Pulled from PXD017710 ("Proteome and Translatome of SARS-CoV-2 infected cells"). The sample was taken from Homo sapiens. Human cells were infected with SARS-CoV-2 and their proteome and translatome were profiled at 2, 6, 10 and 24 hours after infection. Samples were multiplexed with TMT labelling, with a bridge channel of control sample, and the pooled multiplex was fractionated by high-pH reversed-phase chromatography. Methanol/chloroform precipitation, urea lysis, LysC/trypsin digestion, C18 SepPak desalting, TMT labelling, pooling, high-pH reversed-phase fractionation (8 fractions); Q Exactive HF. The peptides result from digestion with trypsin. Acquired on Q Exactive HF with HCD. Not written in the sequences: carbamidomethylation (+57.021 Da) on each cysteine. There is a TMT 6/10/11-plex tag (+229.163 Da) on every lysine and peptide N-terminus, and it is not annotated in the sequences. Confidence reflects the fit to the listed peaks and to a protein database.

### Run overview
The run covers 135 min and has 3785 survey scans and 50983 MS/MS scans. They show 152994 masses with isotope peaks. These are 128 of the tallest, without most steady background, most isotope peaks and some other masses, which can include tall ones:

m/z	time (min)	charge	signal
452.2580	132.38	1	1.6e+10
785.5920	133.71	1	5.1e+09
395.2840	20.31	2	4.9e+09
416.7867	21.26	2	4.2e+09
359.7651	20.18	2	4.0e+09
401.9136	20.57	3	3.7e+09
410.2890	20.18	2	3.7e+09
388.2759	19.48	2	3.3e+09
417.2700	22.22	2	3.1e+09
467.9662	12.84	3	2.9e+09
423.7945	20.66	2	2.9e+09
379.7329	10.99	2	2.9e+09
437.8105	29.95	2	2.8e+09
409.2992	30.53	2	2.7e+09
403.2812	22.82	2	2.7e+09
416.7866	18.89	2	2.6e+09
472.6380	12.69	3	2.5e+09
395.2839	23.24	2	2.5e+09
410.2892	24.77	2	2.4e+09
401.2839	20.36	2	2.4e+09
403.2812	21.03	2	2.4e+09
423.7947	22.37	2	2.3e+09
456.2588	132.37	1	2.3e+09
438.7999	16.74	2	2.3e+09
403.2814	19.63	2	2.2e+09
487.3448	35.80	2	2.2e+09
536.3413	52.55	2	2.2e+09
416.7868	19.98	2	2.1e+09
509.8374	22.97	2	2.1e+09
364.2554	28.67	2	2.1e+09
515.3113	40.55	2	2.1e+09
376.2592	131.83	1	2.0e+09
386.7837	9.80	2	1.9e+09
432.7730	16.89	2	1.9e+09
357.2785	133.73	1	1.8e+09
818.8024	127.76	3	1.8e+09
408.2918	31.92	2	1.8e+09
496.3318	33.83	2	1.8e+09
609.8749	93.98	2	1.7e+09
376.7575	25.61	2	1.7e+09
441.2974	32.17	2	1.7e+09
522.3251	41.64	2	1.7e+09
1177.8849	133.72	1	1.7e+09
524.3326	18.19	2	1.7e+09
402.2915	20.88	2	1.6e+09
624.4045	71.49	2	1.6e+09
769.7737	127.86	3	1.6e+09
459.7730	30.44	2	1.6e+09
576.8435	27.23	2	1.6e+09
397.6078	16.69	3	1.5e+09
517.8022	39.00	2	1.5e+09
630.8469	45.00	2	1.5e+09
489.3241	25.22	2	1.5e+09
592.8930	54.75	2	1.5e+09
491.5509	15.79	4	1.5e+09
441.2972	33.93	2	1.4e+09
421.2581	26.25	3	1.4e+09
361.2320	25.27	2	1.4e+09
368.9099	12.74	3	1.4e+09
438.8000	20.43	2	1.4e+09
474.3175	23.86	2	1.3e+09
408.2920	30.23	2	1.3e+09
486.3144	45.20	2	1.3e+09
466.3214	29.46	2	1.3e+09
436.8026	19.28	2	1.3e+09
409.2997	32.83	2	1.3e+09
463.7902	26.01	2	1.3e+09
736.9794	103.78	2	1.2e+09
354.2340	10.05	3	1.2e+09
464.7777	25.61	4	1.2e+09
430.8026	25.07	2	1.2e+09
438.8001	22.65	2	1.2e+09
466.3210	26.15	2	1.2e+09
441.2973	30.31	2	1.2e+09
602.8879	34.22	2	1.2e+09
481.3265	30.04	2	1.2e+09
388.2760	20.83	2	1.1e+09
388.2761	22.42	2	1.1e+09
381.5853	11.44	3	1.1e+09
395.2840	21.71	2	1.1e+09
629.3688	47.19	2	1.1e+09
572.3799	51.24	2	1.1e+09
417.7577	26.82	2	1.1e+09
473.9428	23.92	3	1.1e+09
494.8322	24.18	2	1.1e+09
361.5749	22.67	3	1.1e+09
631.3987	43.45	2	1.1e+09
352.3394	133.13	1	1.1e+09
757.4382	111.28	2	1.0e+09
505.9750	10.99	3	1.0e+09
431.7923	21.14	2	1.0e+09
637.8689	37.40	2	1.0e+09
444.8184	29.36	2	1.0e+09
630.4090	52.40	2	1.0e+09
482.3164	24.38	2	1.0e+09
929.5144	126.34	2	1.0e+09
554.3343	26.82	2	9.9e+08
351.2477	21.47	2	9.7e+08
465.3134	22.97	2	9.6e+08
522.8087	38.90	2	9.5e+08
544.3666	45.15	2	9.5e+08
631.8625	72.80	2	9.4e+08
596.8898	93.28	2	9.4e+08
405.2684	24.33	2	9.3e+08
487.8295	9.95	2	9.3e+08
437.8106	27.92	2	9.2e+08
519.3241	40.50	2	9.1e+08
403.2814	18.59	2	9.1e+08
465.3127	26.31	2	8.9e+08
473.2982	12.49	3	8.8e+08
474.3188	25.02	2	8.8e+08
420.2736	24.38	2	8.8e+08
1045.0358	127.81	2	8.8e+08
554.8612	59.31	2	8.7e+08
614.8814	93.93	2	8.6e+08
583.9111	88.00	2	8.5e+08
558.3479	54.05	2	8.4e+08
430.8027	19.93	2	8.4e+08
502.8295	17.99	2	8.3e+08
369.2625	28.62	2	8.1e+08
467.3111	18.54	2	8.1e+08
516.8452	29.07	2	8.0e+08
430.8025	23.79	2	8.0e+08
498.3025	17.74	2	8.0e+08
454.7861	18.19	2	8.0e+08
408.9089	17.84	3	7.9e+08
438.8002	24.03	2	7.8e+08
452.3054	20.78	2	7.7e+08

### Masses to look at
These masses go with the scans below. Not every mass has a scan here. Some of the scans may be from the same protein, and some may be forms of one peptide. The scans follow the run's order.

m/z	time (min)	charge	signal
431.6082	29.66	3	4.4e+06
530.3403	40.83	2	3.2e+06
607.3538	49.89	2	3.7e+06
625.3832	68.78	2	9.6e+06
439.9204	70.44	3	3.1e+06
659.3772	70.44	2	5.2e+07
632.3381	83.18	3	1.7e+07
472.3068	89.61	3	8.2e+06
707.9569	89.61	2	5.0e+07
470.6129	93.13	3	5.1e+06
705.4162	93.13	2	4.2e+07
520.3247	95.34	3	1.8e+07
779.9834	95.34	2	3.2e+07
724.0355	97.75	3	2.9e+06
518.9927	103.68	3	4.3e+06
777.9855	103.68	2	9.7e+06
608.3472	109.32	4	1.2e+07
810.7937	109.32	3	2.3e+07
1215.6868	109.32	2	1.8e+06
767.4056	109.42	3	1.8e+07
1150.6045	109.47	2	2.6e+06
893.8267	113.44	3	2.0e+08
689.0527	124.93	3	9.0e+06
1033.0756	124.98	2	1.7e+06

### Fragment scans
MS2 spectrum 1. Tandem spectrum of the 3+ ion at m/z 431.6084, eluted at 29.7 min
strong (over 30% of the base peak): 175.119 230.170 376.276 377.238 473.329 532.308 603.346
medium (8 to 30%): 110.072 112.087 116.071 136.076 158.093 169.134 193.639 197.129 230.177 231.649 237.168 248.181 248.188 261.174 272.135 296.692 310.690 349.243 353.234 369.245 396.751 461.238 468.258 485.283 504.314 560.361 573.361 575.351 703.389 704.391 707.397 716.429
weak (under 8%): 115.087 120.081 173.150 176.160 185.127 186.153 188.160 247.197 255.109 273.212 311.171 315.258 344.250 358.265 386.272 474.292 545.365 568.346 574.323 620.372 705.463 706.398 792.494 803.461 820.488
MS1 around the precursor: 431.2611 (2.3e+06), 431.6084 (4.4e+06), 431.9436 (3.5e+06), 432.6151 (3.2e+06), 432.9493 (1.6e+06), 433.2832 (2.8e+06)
What each peak is: 112.09 immonium R-NH3 | 136.08 immonium Y | 193.64 b1²⁺ | 230.17 intact tag | 237.17 y2²⁺ | 310.69 b3²⁺ | 358.27 y1-H2O | 376.28 y1 | 386.27 b1 | 473.33 y2 | 532.31 b2-NH3 | 560.36 y3 | 603.35 b3-NH3 | 620.37 b3 | 716.43 b4-NH3 | 792.49 a5 | 803.46 b5-NH3 | 820.49 b5
ID: RYALSPK (0.99)
From: Protein FAM98B (FAM98B, Q52LJ0)

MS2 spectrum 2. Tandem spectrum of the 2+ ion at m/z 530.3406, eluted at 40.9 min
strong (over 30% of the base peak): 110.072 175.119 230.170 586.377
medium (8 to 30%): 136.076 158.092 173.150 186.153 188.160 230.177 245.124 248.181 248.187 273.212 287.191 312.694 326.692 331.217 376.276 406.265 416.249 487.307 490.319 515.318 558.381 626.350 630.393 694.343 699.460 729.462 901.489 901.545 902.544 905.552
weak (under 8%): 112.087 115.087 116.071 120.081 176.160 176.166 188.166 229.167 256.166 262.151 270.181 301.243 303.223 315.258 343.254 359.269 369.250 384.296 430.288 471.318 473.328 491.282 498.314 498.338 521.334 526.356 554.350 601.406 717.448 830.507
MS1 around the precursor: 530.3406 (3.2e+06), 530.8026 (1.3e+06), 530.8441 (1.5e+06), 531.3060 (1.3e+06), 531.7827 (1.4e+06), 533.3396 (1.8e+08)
What each peak is: 112.09 immonium R-NH3 | 158.09 y1-NH3 | 175.12 y1 | 230.17 intact tag | 245.12 y2-NH3 | 256.17 int. VGV | 262.15 y2 | 270.18 int. GVI | 287.19 y5²⁺ | 303.22 a1 | 331.22 b1 | 369.25 int. VGVI | 430.29 b2 | 487.31 b3 | 521.33 precursor-H2O²⁺ | 558.38 a4 | 586.38 b4 | 630.39 y6 | 699.46 b5 | 729.46 y7
ID: TVGVIVSR (0.99)
From: Transcription factor 20 (TCF20, Q9UGU0)

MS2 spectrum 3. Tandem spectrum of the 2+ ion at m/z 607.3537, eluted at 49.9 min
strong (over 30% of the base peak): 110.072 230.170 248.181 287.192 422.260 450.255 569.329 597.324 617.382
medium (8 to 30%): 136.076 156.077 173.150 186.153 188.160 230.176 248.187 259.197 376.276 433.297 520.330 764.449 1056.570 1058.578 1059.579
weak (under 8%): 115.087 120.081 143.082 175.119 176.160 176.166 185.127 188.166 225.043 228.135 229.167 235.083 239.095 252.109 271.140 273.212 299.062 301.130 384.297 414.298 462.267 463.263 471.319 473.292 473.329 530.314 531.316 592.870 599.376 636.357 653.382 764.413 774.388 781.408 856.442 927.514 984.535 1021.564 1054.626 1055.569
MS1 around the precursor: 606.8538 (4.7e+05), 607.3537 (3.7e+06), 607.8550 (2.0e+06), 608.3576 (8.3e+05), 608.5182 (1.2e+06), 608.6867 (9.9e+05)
What each peak is: 120.08 immonium F | 136.08 immonium Y | 230.17 intact tag | 259.20 a1 | 287.19 b1 | 376.28 y1 | 422.26 a2 | 433.30 y2 | 450.26 b2 | 520.33 y3 | 569.33 a3 | 597.32 b3 | 599.38 y4-H2O | 617.38 y4 | 764.45 y5 | 781.41 b5 | 927.51 y6
ID: GYFPSGK (0.99)
From: Transcription factor 20 (TCF20, Q9UGU0)

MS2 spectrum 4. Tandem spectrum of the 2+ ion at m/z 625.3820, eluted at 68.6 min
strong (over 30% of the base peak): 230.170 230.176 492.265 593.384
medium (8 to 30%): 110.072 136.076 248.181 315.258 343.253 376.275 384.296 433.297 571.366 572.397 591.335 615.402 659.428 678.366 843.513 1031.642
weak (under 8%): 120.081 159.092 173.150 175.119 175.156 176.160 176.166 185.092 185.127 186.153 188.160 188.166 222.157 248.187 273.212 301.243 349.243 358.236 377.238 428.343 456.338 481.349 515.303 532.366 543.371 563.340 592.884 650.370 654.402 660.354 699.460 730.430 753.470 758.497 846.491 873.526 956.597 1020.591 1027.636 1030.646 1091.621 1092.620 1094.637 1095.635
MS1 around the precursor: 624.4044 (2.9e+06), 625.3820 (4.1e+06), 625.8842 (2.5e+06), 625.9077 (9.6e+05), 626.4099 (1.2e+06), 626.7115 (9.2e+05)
What each peak is: 120.08 immonium F | 230.17 intact tag | 349.24 a1 | 376.28 y1 | 377.24 b1 | 492.27 b2 | 563.34 a3 | 572.40 y3 | 591.34 b3 | 650.37 a4 | 659.43 y4 | 660.35 b4-H2O | 678.37 b4 | 758.50 y5 | 873.53 y6
ID: FDVSPVK (0.99)
From: Vacuolar protein sorting-associated protein 41 homolog (VPS41, P49754)

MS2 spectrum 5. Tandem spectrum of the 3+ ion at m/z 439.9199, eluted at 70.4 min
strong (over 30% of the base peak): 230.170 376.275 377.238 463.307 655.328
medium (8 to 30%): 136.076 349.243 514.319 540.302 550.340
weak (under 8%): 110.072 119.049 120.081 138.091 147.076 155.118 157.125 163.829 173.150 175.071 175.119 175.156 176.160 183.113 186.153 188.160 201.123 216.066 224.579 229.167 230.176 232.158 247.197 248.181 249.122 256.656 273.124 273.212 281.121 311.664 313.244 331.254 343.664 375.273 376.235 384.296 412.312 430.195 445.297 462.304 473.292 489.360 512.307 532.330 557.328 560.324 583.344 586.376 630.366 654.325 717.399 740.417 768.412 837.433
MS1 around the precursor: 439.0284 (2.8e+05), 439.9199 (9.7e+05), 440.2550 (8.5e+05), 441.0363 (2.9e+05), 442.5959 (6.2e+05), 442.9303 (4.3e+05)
What each peak is: 120.08 immonium F | 136.08 immonium Y | 147.08 int. SS-CO | 175.07 int. SS | 183.11 int. LS-H2O | 201.12 int. LS | 230.17 intact tag | 232.16 y2²⁺ | 349.24 a1 | 376.28 y1 | 377.24 b1 | 445.30 y2-H2O | 463.31 y2 | 512.31 a2 | 532.33 y3-H2O | 540.30 b2 | 550.34 y3 | 655.33 b3 | 740.42 a4 | 768.41 b4 | 837.43 b5-H2O
ID: FYDLSSK (0.99)
From: 26S proteasome non-ATPase regulatory subunit 13 (PSMD13, Q9UNM6)

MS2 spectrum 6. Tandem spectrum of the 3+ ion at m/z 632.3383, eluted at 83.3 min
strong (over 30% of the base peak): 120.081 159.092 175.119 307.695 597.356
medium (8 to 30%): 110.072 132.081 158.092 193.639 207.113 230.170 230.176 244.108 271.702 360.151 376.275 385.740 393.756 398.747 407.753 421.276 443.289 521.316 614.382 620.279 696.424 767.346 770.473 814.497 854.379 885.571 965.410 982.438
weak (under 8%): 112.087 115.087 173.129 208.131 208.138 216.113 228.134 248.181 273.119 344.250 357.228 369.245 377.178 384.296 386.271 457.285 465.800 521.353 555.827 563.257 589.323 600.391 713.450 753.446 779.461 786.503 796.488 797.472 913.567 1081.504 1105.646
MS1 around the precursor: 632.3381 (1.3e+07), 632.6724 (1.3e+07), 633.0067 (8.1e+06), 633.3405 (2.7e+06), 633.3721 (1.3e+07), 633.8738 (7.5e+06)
What each peak is: 112.09 immonium R-NH3 | 120.08 immonium F | 158.09 y1-NH3 | 159.09 immonium W | 175.12 y1 | 193.64 b1²⁺ | 216.11 int. GW-CO | 228.13 int. VQ | 230.17 intact tag | 244.11 int. GW | 273.12 y2-NH3 | 307.70 b3²⁺ | 357.23 b4²⁺ | 360.15 y3-NH3 | 377.18 y3 | 386.27 b1 | 398.75 b5-H2O²⁺ | 407.75 b5²⁺ | 457.29 b6²⁺ | 521.32 b7²⁺ | 555.83 b8-H2O²⁺ | 563.26 y4 | 597.36 b3-NH3 | 614.38 b3 | 620.28 y5 | 696.42 b4-NH3 | 713.45 b4 | 767.35 y6 | 786.50 a5 | 796.49 b5-H2O | 797.47 b5-NH3 | 814.50 b5 | 854.38 y7 | 885.57 a6 | 913.57 b6 | 965.41 y8-NH3 | 982.44 y8 | 1081.50 y9
ID: RLDVTVQSFGWSDR (0.99)
From: Protein FAM98B (FAM98B, Q52LJ0) (or a close relative)

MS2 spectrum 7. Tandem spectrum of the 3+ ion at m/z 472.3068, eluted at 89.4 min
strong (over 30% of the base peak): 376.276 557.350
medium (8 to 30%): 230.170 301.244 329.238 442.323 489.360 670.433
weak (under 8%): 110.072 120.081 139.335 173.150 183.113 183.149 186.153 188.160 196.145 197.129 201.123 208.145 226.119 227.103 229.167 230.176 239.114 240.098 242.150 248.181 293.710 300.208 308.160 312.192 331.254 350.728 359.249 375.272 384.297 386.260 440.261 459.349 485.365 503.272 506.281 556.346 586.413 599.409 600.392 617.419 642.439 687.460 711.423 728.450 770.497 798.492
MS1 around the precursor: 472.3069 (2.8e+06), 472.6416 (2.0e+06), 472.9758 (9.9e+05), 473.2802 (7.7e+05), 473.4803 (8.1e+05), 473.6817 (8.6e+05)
What each peak is: 230.17 intact tag | 242.15 int. LQ | 301.24 a1 | 329.24 b1 | 359.25 y1-NH3 | 376.28 y1 | 442.32 b2 | 489.36 y2 | 557.35 b3 | 599.41 y3-H2O | 600.39 y3-NH3 | 617.42 y3 | 642.44 a4 | 670.43 b4 | 728.45 y4-NH3 | 770.50 a5 | 798.49 b5
ID: VLDLQQIK (0.99)
From: 26S proteasome non-ATPase regulatory subunit 13 (PSMD13, Q9UNM6)

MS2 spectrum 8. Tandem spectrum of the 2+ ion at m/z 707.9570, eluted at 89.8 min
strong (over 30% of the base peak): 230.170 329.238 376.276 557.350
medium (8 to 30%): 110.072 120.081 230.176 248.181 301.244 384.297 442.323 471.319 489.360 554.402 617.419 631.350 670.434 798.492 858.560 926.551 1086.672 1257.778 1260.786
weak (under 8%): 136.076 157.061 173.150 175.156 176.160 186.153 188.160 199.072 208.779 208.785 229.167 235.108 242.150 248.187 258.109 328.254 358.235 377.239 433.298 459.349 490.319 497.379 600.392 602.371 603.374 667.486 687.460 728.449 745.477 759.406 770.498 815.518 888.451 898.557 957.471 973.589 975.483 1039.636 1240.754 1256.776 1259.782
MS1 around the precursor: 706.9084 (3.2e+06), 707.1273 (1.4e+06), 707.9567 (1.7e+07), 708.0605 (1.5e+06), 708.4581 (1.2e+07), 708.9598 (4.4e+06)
The same neutral mass as scan 7, at another charge and at about the same time. The peaks in common include that scan's b1, b2, b3, b4, b5, y1, y2 and y3.
What each peak is: 230.17 intact tag | 242.15 int. LQ | 301.24 a1 | 329.24 b1 | 376.28 y1 | 442.32 b2 | 489.36 y2 | 557.35 b3 | 600.39 y3-NH3 | 617.42 y3 | 670.43 b4 | 728.45 y4-NH3 | 745.48 y4 | 770.50 a5 | 798.49 b5 | 858.56 y5 | 898.56 a6 | 926.55 b6 | 973.59 y6 | 1039.64 b7 | 1086.67 y7
ID: VLDLQQIK (0.99)
From: 26S proteasome non-ATPase regulatory subunit 13 (PSMD13, Q9UNM6)

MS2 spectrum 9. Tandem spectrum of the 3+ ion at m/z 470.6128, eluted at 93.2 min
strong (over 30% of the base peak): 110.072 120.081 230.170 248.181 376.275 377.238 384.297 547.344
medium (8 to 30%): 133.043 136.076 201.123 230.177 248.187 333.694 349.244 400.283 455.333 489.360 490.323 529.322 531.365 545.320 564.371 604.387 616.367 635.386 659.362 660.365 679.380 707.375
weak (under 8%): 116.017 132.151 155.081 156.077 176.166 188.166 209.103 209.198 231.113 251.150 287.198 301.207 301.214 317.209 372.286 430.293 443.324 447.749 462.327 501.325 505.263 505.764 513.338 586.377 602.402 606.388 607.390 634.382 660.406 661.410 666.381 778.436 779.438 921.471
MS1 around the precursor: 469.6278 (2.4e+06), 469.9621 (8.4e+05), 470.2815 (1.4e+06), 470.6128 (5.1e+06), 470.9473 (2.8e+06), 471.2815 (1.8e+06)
What each peak is: 120.08 immonium F | 133.04 immonium C(cam) | 230.17 intact tag | 349.24 a1 | 376.28 y1 | 377.24 b1 | 462.33 a2 | 489.36 y2 | 490.32 b2 | 547.34 b3 | 586.38 y3-H2O | 604.39 y3 | 679.38 a4 | 707.38 b4 | 921.47 b6
ID: FLGCVDIK (0.99)
From: 26S proteasome non-ATPase regulatory subunit 13 (PSMD13, Q9UNM6)

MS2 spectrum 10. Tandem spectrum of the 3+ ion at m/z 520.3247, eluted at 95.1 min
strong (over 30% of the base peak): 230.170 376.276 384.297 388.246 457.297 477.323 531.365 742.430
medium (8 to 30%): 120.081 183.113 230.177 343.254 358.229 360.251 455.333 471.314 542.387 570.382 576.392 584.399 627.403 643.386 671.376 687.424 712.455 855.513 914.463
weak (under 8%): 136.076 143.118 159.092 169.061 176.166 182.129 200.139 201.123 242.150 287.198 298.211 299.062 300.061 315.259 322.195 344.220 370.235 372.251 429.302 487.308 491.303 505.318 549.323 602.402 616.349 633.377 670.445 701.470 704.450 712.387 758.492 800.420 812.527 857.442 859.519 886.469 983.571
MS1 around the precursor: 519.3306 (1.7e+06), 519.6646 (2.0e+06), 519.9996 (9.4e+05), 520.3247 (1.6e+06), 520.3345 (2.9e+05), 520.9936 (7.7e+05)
What each peak is: 183.11 int. VT-H2O | 201.12 int. VT | 230.17 intact tag | 242.15 int. LQ | 315.26 a1 | 343.25 b1 | 344.22 y4-NH3²⁺ | 376.28 y1 | 429.30 a2 | 457.30 b2 | 477.32 y2 | 542.39 a3 | 570.38 b3 | 576.39 y3 | 627.40 b4 | 687.42 y4-NH3 | 704.45 y4 | 742.43 b5 | 855.51 b6 | 983.57 b7
ID: LNIGDLQVTK (0.99)
From: 26S proteasome non-ATPase regulatory subunit 13 (PSMD13, Q9UNM6)

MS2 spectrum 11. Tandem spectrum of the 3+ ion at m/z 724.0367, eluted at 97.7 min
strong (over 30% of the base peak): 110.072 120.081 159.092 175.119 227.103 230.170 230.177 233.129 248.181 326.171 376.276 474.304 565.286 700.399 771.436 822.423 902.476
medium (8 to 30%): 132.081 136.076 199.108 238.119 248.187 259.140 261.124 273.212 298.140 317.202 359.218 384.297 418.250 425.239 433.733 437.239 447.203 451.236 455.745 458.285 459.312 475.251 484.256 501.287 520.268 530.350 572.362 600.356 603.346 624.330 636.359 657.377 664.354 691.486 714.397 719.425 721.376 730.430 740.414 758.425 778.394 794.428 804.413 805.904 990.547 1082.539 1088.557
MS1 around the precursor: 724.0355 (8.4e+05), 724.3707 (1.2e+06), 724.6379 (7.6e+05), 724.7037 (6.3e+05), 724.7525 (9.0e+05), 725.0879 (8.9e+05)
What each peak is: 136.08 immonium Y | 159.09 immonium W | 175.12 y1 | 230.17 intact tag | 259.14 y2-NH3 | 298.14 int. APE | 317.20 b1 | 326.17 int. PEV | 418.25 b2 | 425.24 int. PEVV | 447.20 int. PYW | 474.30 y4 | 501.29 b3-CH4SO | 565.29 b3 | 600.36 b4-CH4SO | 603.35 y5 | 636.36 a4 | 657.38 b5-CH4SO | 664.35 b4 | 700.40 y6 | 721.38 b5 | 758.43 b6-CH4SO | 771.44 y7 | 794.43 a6 | 804.41 b6-H2O | 822.42 b6 | 902.48 y8 | 1082.54 b8 | 1088.56 y9
ID: STM[+15.9949]VGTPYWMAPEVVTR (0.99)
From: Serine/threonine-protein kinase PAK 2 (PAK2, Q13177) (or a close relative)

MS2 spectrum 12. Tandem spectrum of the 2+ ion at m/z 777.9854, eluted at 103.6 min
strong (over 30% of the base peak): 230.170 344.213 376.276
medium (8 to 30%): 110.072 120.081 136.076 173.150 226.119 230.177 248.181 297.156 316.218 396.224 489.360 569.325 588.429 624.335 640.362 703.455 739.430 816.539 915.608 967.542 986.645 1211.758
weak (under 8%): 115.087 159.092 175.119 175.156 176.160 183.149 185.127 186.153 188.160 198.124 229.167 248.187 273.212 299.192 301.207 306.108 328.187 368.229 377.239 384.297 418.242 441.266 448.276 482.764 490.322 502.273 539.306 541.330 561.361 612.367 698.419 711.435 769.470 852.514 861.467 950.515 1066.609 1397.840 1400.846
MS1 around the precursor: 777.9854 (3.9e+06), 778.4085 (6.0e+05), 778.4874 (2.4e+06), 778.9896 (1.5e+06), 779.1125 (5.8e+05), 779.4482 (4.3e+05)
What each peak is: 198.12 int. PQ-CO | 226.12 int. PQ | 230.17 intact tag | 297.16 int. PQA | 316.22 a1 | 328.19 int. VLD | 344.21 b1 | 376.28 y1 | 396.22 int. PQAV | 441.27 b2 | 489.36 y2 | 541.33 a3 | 569.33 b3 | 588.43 y3 | 612.37 a4 | 624.34 int. PQAVLD | 640.36 b4 | 703.46 y4 | 711.44 a5 | 739.43 b5 | 769.47 precursor-NH3²⁺ | 816.54 y5 | 852.51 b6 | 915.61 y6 | 950.52 b7-NH3 | 967.54 b7 | 986.65 y7 | 1066.61 b8 | 1211.76 y9
ID: NPQAVLDVLK (0.99)
From: Serine/threonine-protein kinase PAK 2 (PAK2, Q13177) (or a close relative)

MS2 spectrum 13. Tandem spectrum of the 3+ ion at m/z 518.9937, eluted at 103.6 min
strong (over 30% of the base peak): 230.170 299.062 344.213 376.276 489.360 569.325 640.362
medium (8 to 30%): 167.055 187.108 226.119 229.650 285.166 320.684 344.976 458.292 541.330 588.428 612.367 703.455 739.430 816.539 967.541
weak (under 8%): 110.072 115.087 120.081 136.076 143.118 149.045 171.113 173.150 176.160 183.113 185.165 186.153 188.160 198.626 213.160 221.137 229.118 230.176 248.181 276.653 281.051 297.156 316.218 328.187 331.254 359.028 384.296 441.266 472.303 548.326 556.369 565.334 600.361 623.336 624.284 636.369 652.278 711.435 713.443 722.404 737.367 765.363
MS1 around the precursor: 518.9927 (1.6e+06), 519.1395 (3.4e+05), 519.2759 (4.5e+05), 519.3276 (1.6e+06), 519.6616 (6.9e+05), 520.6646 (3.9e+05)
Same neutral mass as scan 12, at another charge and at about the same time. Shared peaks include that scan's b4, b5, b7, y1, y2, y3, y4 and y5.
What each peak is: 143.12 int. AV-CO | 171.11 int. AV | 185.17 int. VL-CO | 213.16 int. VL | 226.12 int. PQ | 229.12 int. LD | 230.17 intact tag | 297.16 int. PQA | 316.22 a1 | 328.19 int. VLD | 344.21 b1 | 376.28 y1 | 441.27 b2 | 489.36 y2 | 541.33 a3 | 569.33 b3 | 588.43 y3 | 612.37 a4 | 623.34 b4-NH3 | 640.36 b4 | 703.46 y4 | 711.44 a5 | 722.40 b5-NH3 | 739.43 b5 | 816.54 y5 | 967.54 b7
ID: NPQAVLDVLK (0.99)
From: Serine/threonine-protein kinase PAK 2 (PAK2, Q13177) (or a close relative)

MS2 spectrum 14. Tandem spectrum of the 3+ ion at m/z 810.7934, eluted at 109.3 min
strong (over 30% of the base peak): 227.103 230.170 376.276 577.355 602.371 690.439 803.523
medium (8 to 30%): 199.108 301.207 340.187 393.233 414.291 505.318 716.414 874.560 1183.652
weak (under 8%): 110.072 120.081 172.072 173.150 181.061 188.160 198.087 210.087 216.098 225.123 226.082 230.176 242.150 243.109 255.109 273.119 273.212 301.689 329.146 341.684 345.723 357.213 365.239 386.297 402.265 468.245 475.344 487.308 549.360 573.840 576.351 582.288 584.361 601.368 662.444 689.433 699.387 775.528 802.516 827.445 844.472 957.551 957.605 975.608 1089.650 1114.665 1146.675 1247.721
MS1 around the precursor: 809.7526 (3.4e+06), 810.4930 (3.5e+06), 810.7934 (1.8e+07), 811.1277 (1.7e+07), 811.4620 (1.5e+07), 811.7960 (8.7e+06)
What each peak is: 172.07 int. NG | 198.09 int. TN-H2O | 199.11 int. TP | 216.10 int. TN | 227.10 int. PE | 230.17 intact tag | 242.15 int. LQ | 243.11 int. QN | 255.11 int. TNG-H2O | 273.12 int. TNG | 273.21 a1 | 301.21 b1 | 301.69 y3²⁺ | 340.19 int. PEL | 376.28 y1 | 386.30 a2 | 414.29 b2 | 468.25 int. PELQ | 487.31 y2-H2O | 505.32 y2 | 549.36 a3 | 577.36 b3 | 582.29 int. PELQN | 584.36 y3-H2O | 602.37 y3 | 662.44 a4 | 690.44 b4 | 699.39 y4-NH3 | 716.41 y4 | 775.53 a5 | 803.52 b5 | 827.45 y5-NH3 | 844.47 y5 | 874.56 b6 | 957.55 y6 | 957.61 b7-H2O | 975.61 b7 | 1089.65 b8 | 1146.68 b9 | 1183.65 y8 | 1247.72 b10
ID: ALYLIATNGTPELQNPEK (0.99)
From: Serine/threonine-protein kinase PAK 2 (PAK2, Q13177) (or a close relative)

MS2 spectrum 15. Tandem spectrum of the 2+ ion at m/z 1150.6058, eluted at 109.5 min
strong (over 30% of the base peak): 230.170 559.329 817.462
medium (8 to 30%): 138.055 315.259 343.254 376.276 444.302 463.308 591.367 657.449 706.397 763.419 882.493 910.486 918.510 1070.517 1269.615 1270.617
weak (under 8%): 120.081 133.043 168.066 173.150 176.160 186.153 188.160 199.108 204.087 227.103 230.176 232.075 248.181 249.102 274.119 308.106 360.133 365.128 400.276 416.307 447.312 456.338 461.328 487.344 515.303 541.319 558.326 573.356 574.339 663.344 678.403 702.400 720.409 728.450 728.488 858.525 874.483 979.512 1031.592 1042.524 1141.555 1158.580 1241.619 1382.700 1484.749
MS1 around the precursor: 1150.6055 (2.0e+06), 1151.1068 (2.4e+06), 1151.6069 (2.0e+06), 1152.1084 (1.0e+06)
What each peak is: 120.08 immonium F | 133.04 immonium C(cam) | 199.11 int. TP | 227.10 int. PE | 230.17 intact tag | 232.08 int. CA | 308.11 int. FC | 315.26 a1 | 343.25 b1 | 360.13 int. CAQ | 365.13 int. GFC | 376.28 y1 | 416.31 a2 | 444.30 b2 | 463.31 y2 | 541.32 b3-H2O | 559.33 b3 | 573.36 y3-H2O | 574.34 y3-NH3 | 591.37 y3 | 678.40 a4 | 702.40 y4-H2O | 706.40 b4 | 720.41 y4 | 763.42 b5 | 817.46 y5 | 882.49 a6 | 910.49 b6 | 918.51 y6 | 1031.59 y7 | 1042.52 a7 | 1070.52 b7 | 1141.56 b8 | 1241.62 a9 | 1269.62 b9 | 1270.62 b9 isotope | 1382.70 b10
ID: LTDFGFCAQITPEQSK (0.99)
From: Serine/threonine-protein kinase PAK 2 (PAK2, Q13177) (or a close relative)

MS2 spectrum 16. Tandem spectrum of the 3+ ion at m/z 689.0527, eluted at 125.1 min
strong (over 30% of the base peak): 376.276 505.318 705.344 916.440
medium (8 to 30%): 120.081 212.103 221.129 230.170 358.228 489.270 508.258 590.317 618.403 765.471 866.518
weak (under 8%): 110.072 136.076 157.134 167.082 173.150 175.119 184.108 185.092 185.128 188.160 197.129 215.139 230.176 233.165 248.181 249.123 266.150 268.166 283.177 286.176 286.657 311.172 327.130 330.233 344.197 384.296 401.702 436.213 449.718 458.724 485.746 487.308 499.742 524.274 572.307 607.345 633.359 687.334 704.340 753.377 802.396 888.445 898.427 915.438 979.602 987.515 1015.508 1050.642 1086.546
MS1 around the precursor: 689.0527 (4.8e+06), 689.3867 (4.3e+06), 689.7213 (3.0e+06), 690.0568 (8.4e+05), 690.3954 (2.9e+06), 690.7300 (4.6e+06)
What each peak is: 120.08 immonium F | 157.13 int. AL-CO | 184.11 int. PN-CO | 185.13 int. AL | 197.13 int. LT-H2O | 212.10 int. PN | 215.14 int. LT | 221.13 int. TF-CO | 230.17 intact tag | 249.12 int. TF | 268.17 int. ALT-H2O | 286.18 int. ALT | 311.17 int. PNV | 327.13 int. DPN | 330.23 a1 | 358.23 b1 | 376.28 y1 | 487.31 y2-H2O | 489.27 b2 | 505.32 y2 | 572.31 b3-H2O | 590.32 b3 | 618.40 y3 | 687.33 b4-H2O | 705.34 b4 | 765.47 y4 | 802.40 b5 | 866.52 y5 | 888.45 a6 | 898.43 b6-H2O | 916.44 b6 | 979.60 y6 | 987.52 a7 | 1015.51 b7 | 1050.64 y7 | 1086.55 b8
ID: QMTDPNVALTFLEK (0.99)
From: 26S proteasome non-ATPase regulatory subunit 13 (PSMD13, Q9UNM6)

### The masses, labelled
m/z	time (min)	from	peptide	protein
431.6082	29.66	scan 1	RYALSPK	FAM98B
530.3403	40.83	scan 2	TVGVIVSR	TCF20
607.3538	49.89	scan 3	GYFPSGK	TCF20
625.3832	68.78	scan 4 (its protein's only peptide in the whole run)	FDVSPVK	VPS41 (rests on one peptide)
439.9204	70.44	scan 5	FYDLSSK	PSMD13
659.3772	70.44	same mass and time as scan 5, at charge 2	FYDLSSK	PSMD13
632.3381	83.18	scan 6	RLDVTVQSFGWSDR	FAM98B (or a close relative)
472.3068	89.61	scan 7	VLDLQQIK	PSMD13
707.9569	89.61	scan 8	VLDLQQIK	PSMD13
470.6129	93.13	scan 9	FLGCVDIK	PSMD13
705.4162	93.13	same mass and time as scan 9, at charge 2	FLGCVDIK	PSMD13
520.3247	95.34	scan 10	LNIGDLQVTK	PSMD13
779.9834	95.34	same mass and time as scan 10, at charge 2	LNIGDLQVTK	PSMD13
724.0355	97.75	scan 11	STM[+15.9949]VGTPYWMAPEVVTR	PAK2 (or a close relative)
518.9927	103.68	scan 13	NPQAVLDVLK	PAK2 (or a close relative)
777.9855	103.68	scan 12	NPQAVLDVLK	PAK2 (or a close relative)
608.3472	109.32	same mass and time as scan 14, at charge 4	ALYLIATNGTPELQNPEK	PAK2 (or a close relative)
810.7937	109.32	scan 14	ALYLIATNGTPELQNPEK	PAK2 (or a close relative)
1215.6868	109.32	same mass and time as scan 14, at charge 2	ALYLIATNGTPELQNPEK	PAK2 (or a close relative)
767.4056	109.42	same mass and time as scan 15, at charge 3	LTDFGFCAQITPEQSK	PAK2 (or a close relative)
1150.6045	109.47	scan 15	LTDFGFCAQITPEQSK	PAK2 (or a close relative)
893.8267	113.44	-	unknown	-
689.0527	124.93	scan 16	QMTDPNVALTFLEK	PSMD13
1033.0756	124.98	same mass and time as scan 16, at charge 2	QMTDPNVALTFLEK	PSMD13

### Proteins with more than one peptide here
- Scans 1 and 6: 2 peptides of Protein FAM98B (FAM98B, Q52LJ0). These scans cover residues 228-241 and 257-263 of its 433 residues. 1 of the peptides could also come from a close relative.
- Scans 2 and 3: 2 peptides of Transcription factor 20 (TCF20, Q9UGU0). These scans cover residues 603-610 and 1532-1538 of its 1960 residues.
- Scans 5, 7, 8, 9, 10 and 16: 5 peptides of 26S proteasome non-ATPase regulatory subunit 13 (PSMD13, Q9UNM6). These scans cover residues 86-99, 123-132, 155-161, 179-186 and 340-347 of its 376 residues.
- Scans 11, 12, 13, 14 and 15: 4 peptides of Serine/threonine-protein kinase PAK 2 (PAK2, Q13177). These scans cover residues 119-128, 384-399, 401-417 and 451-468 of its 524 residues. Each could also come from a close relative.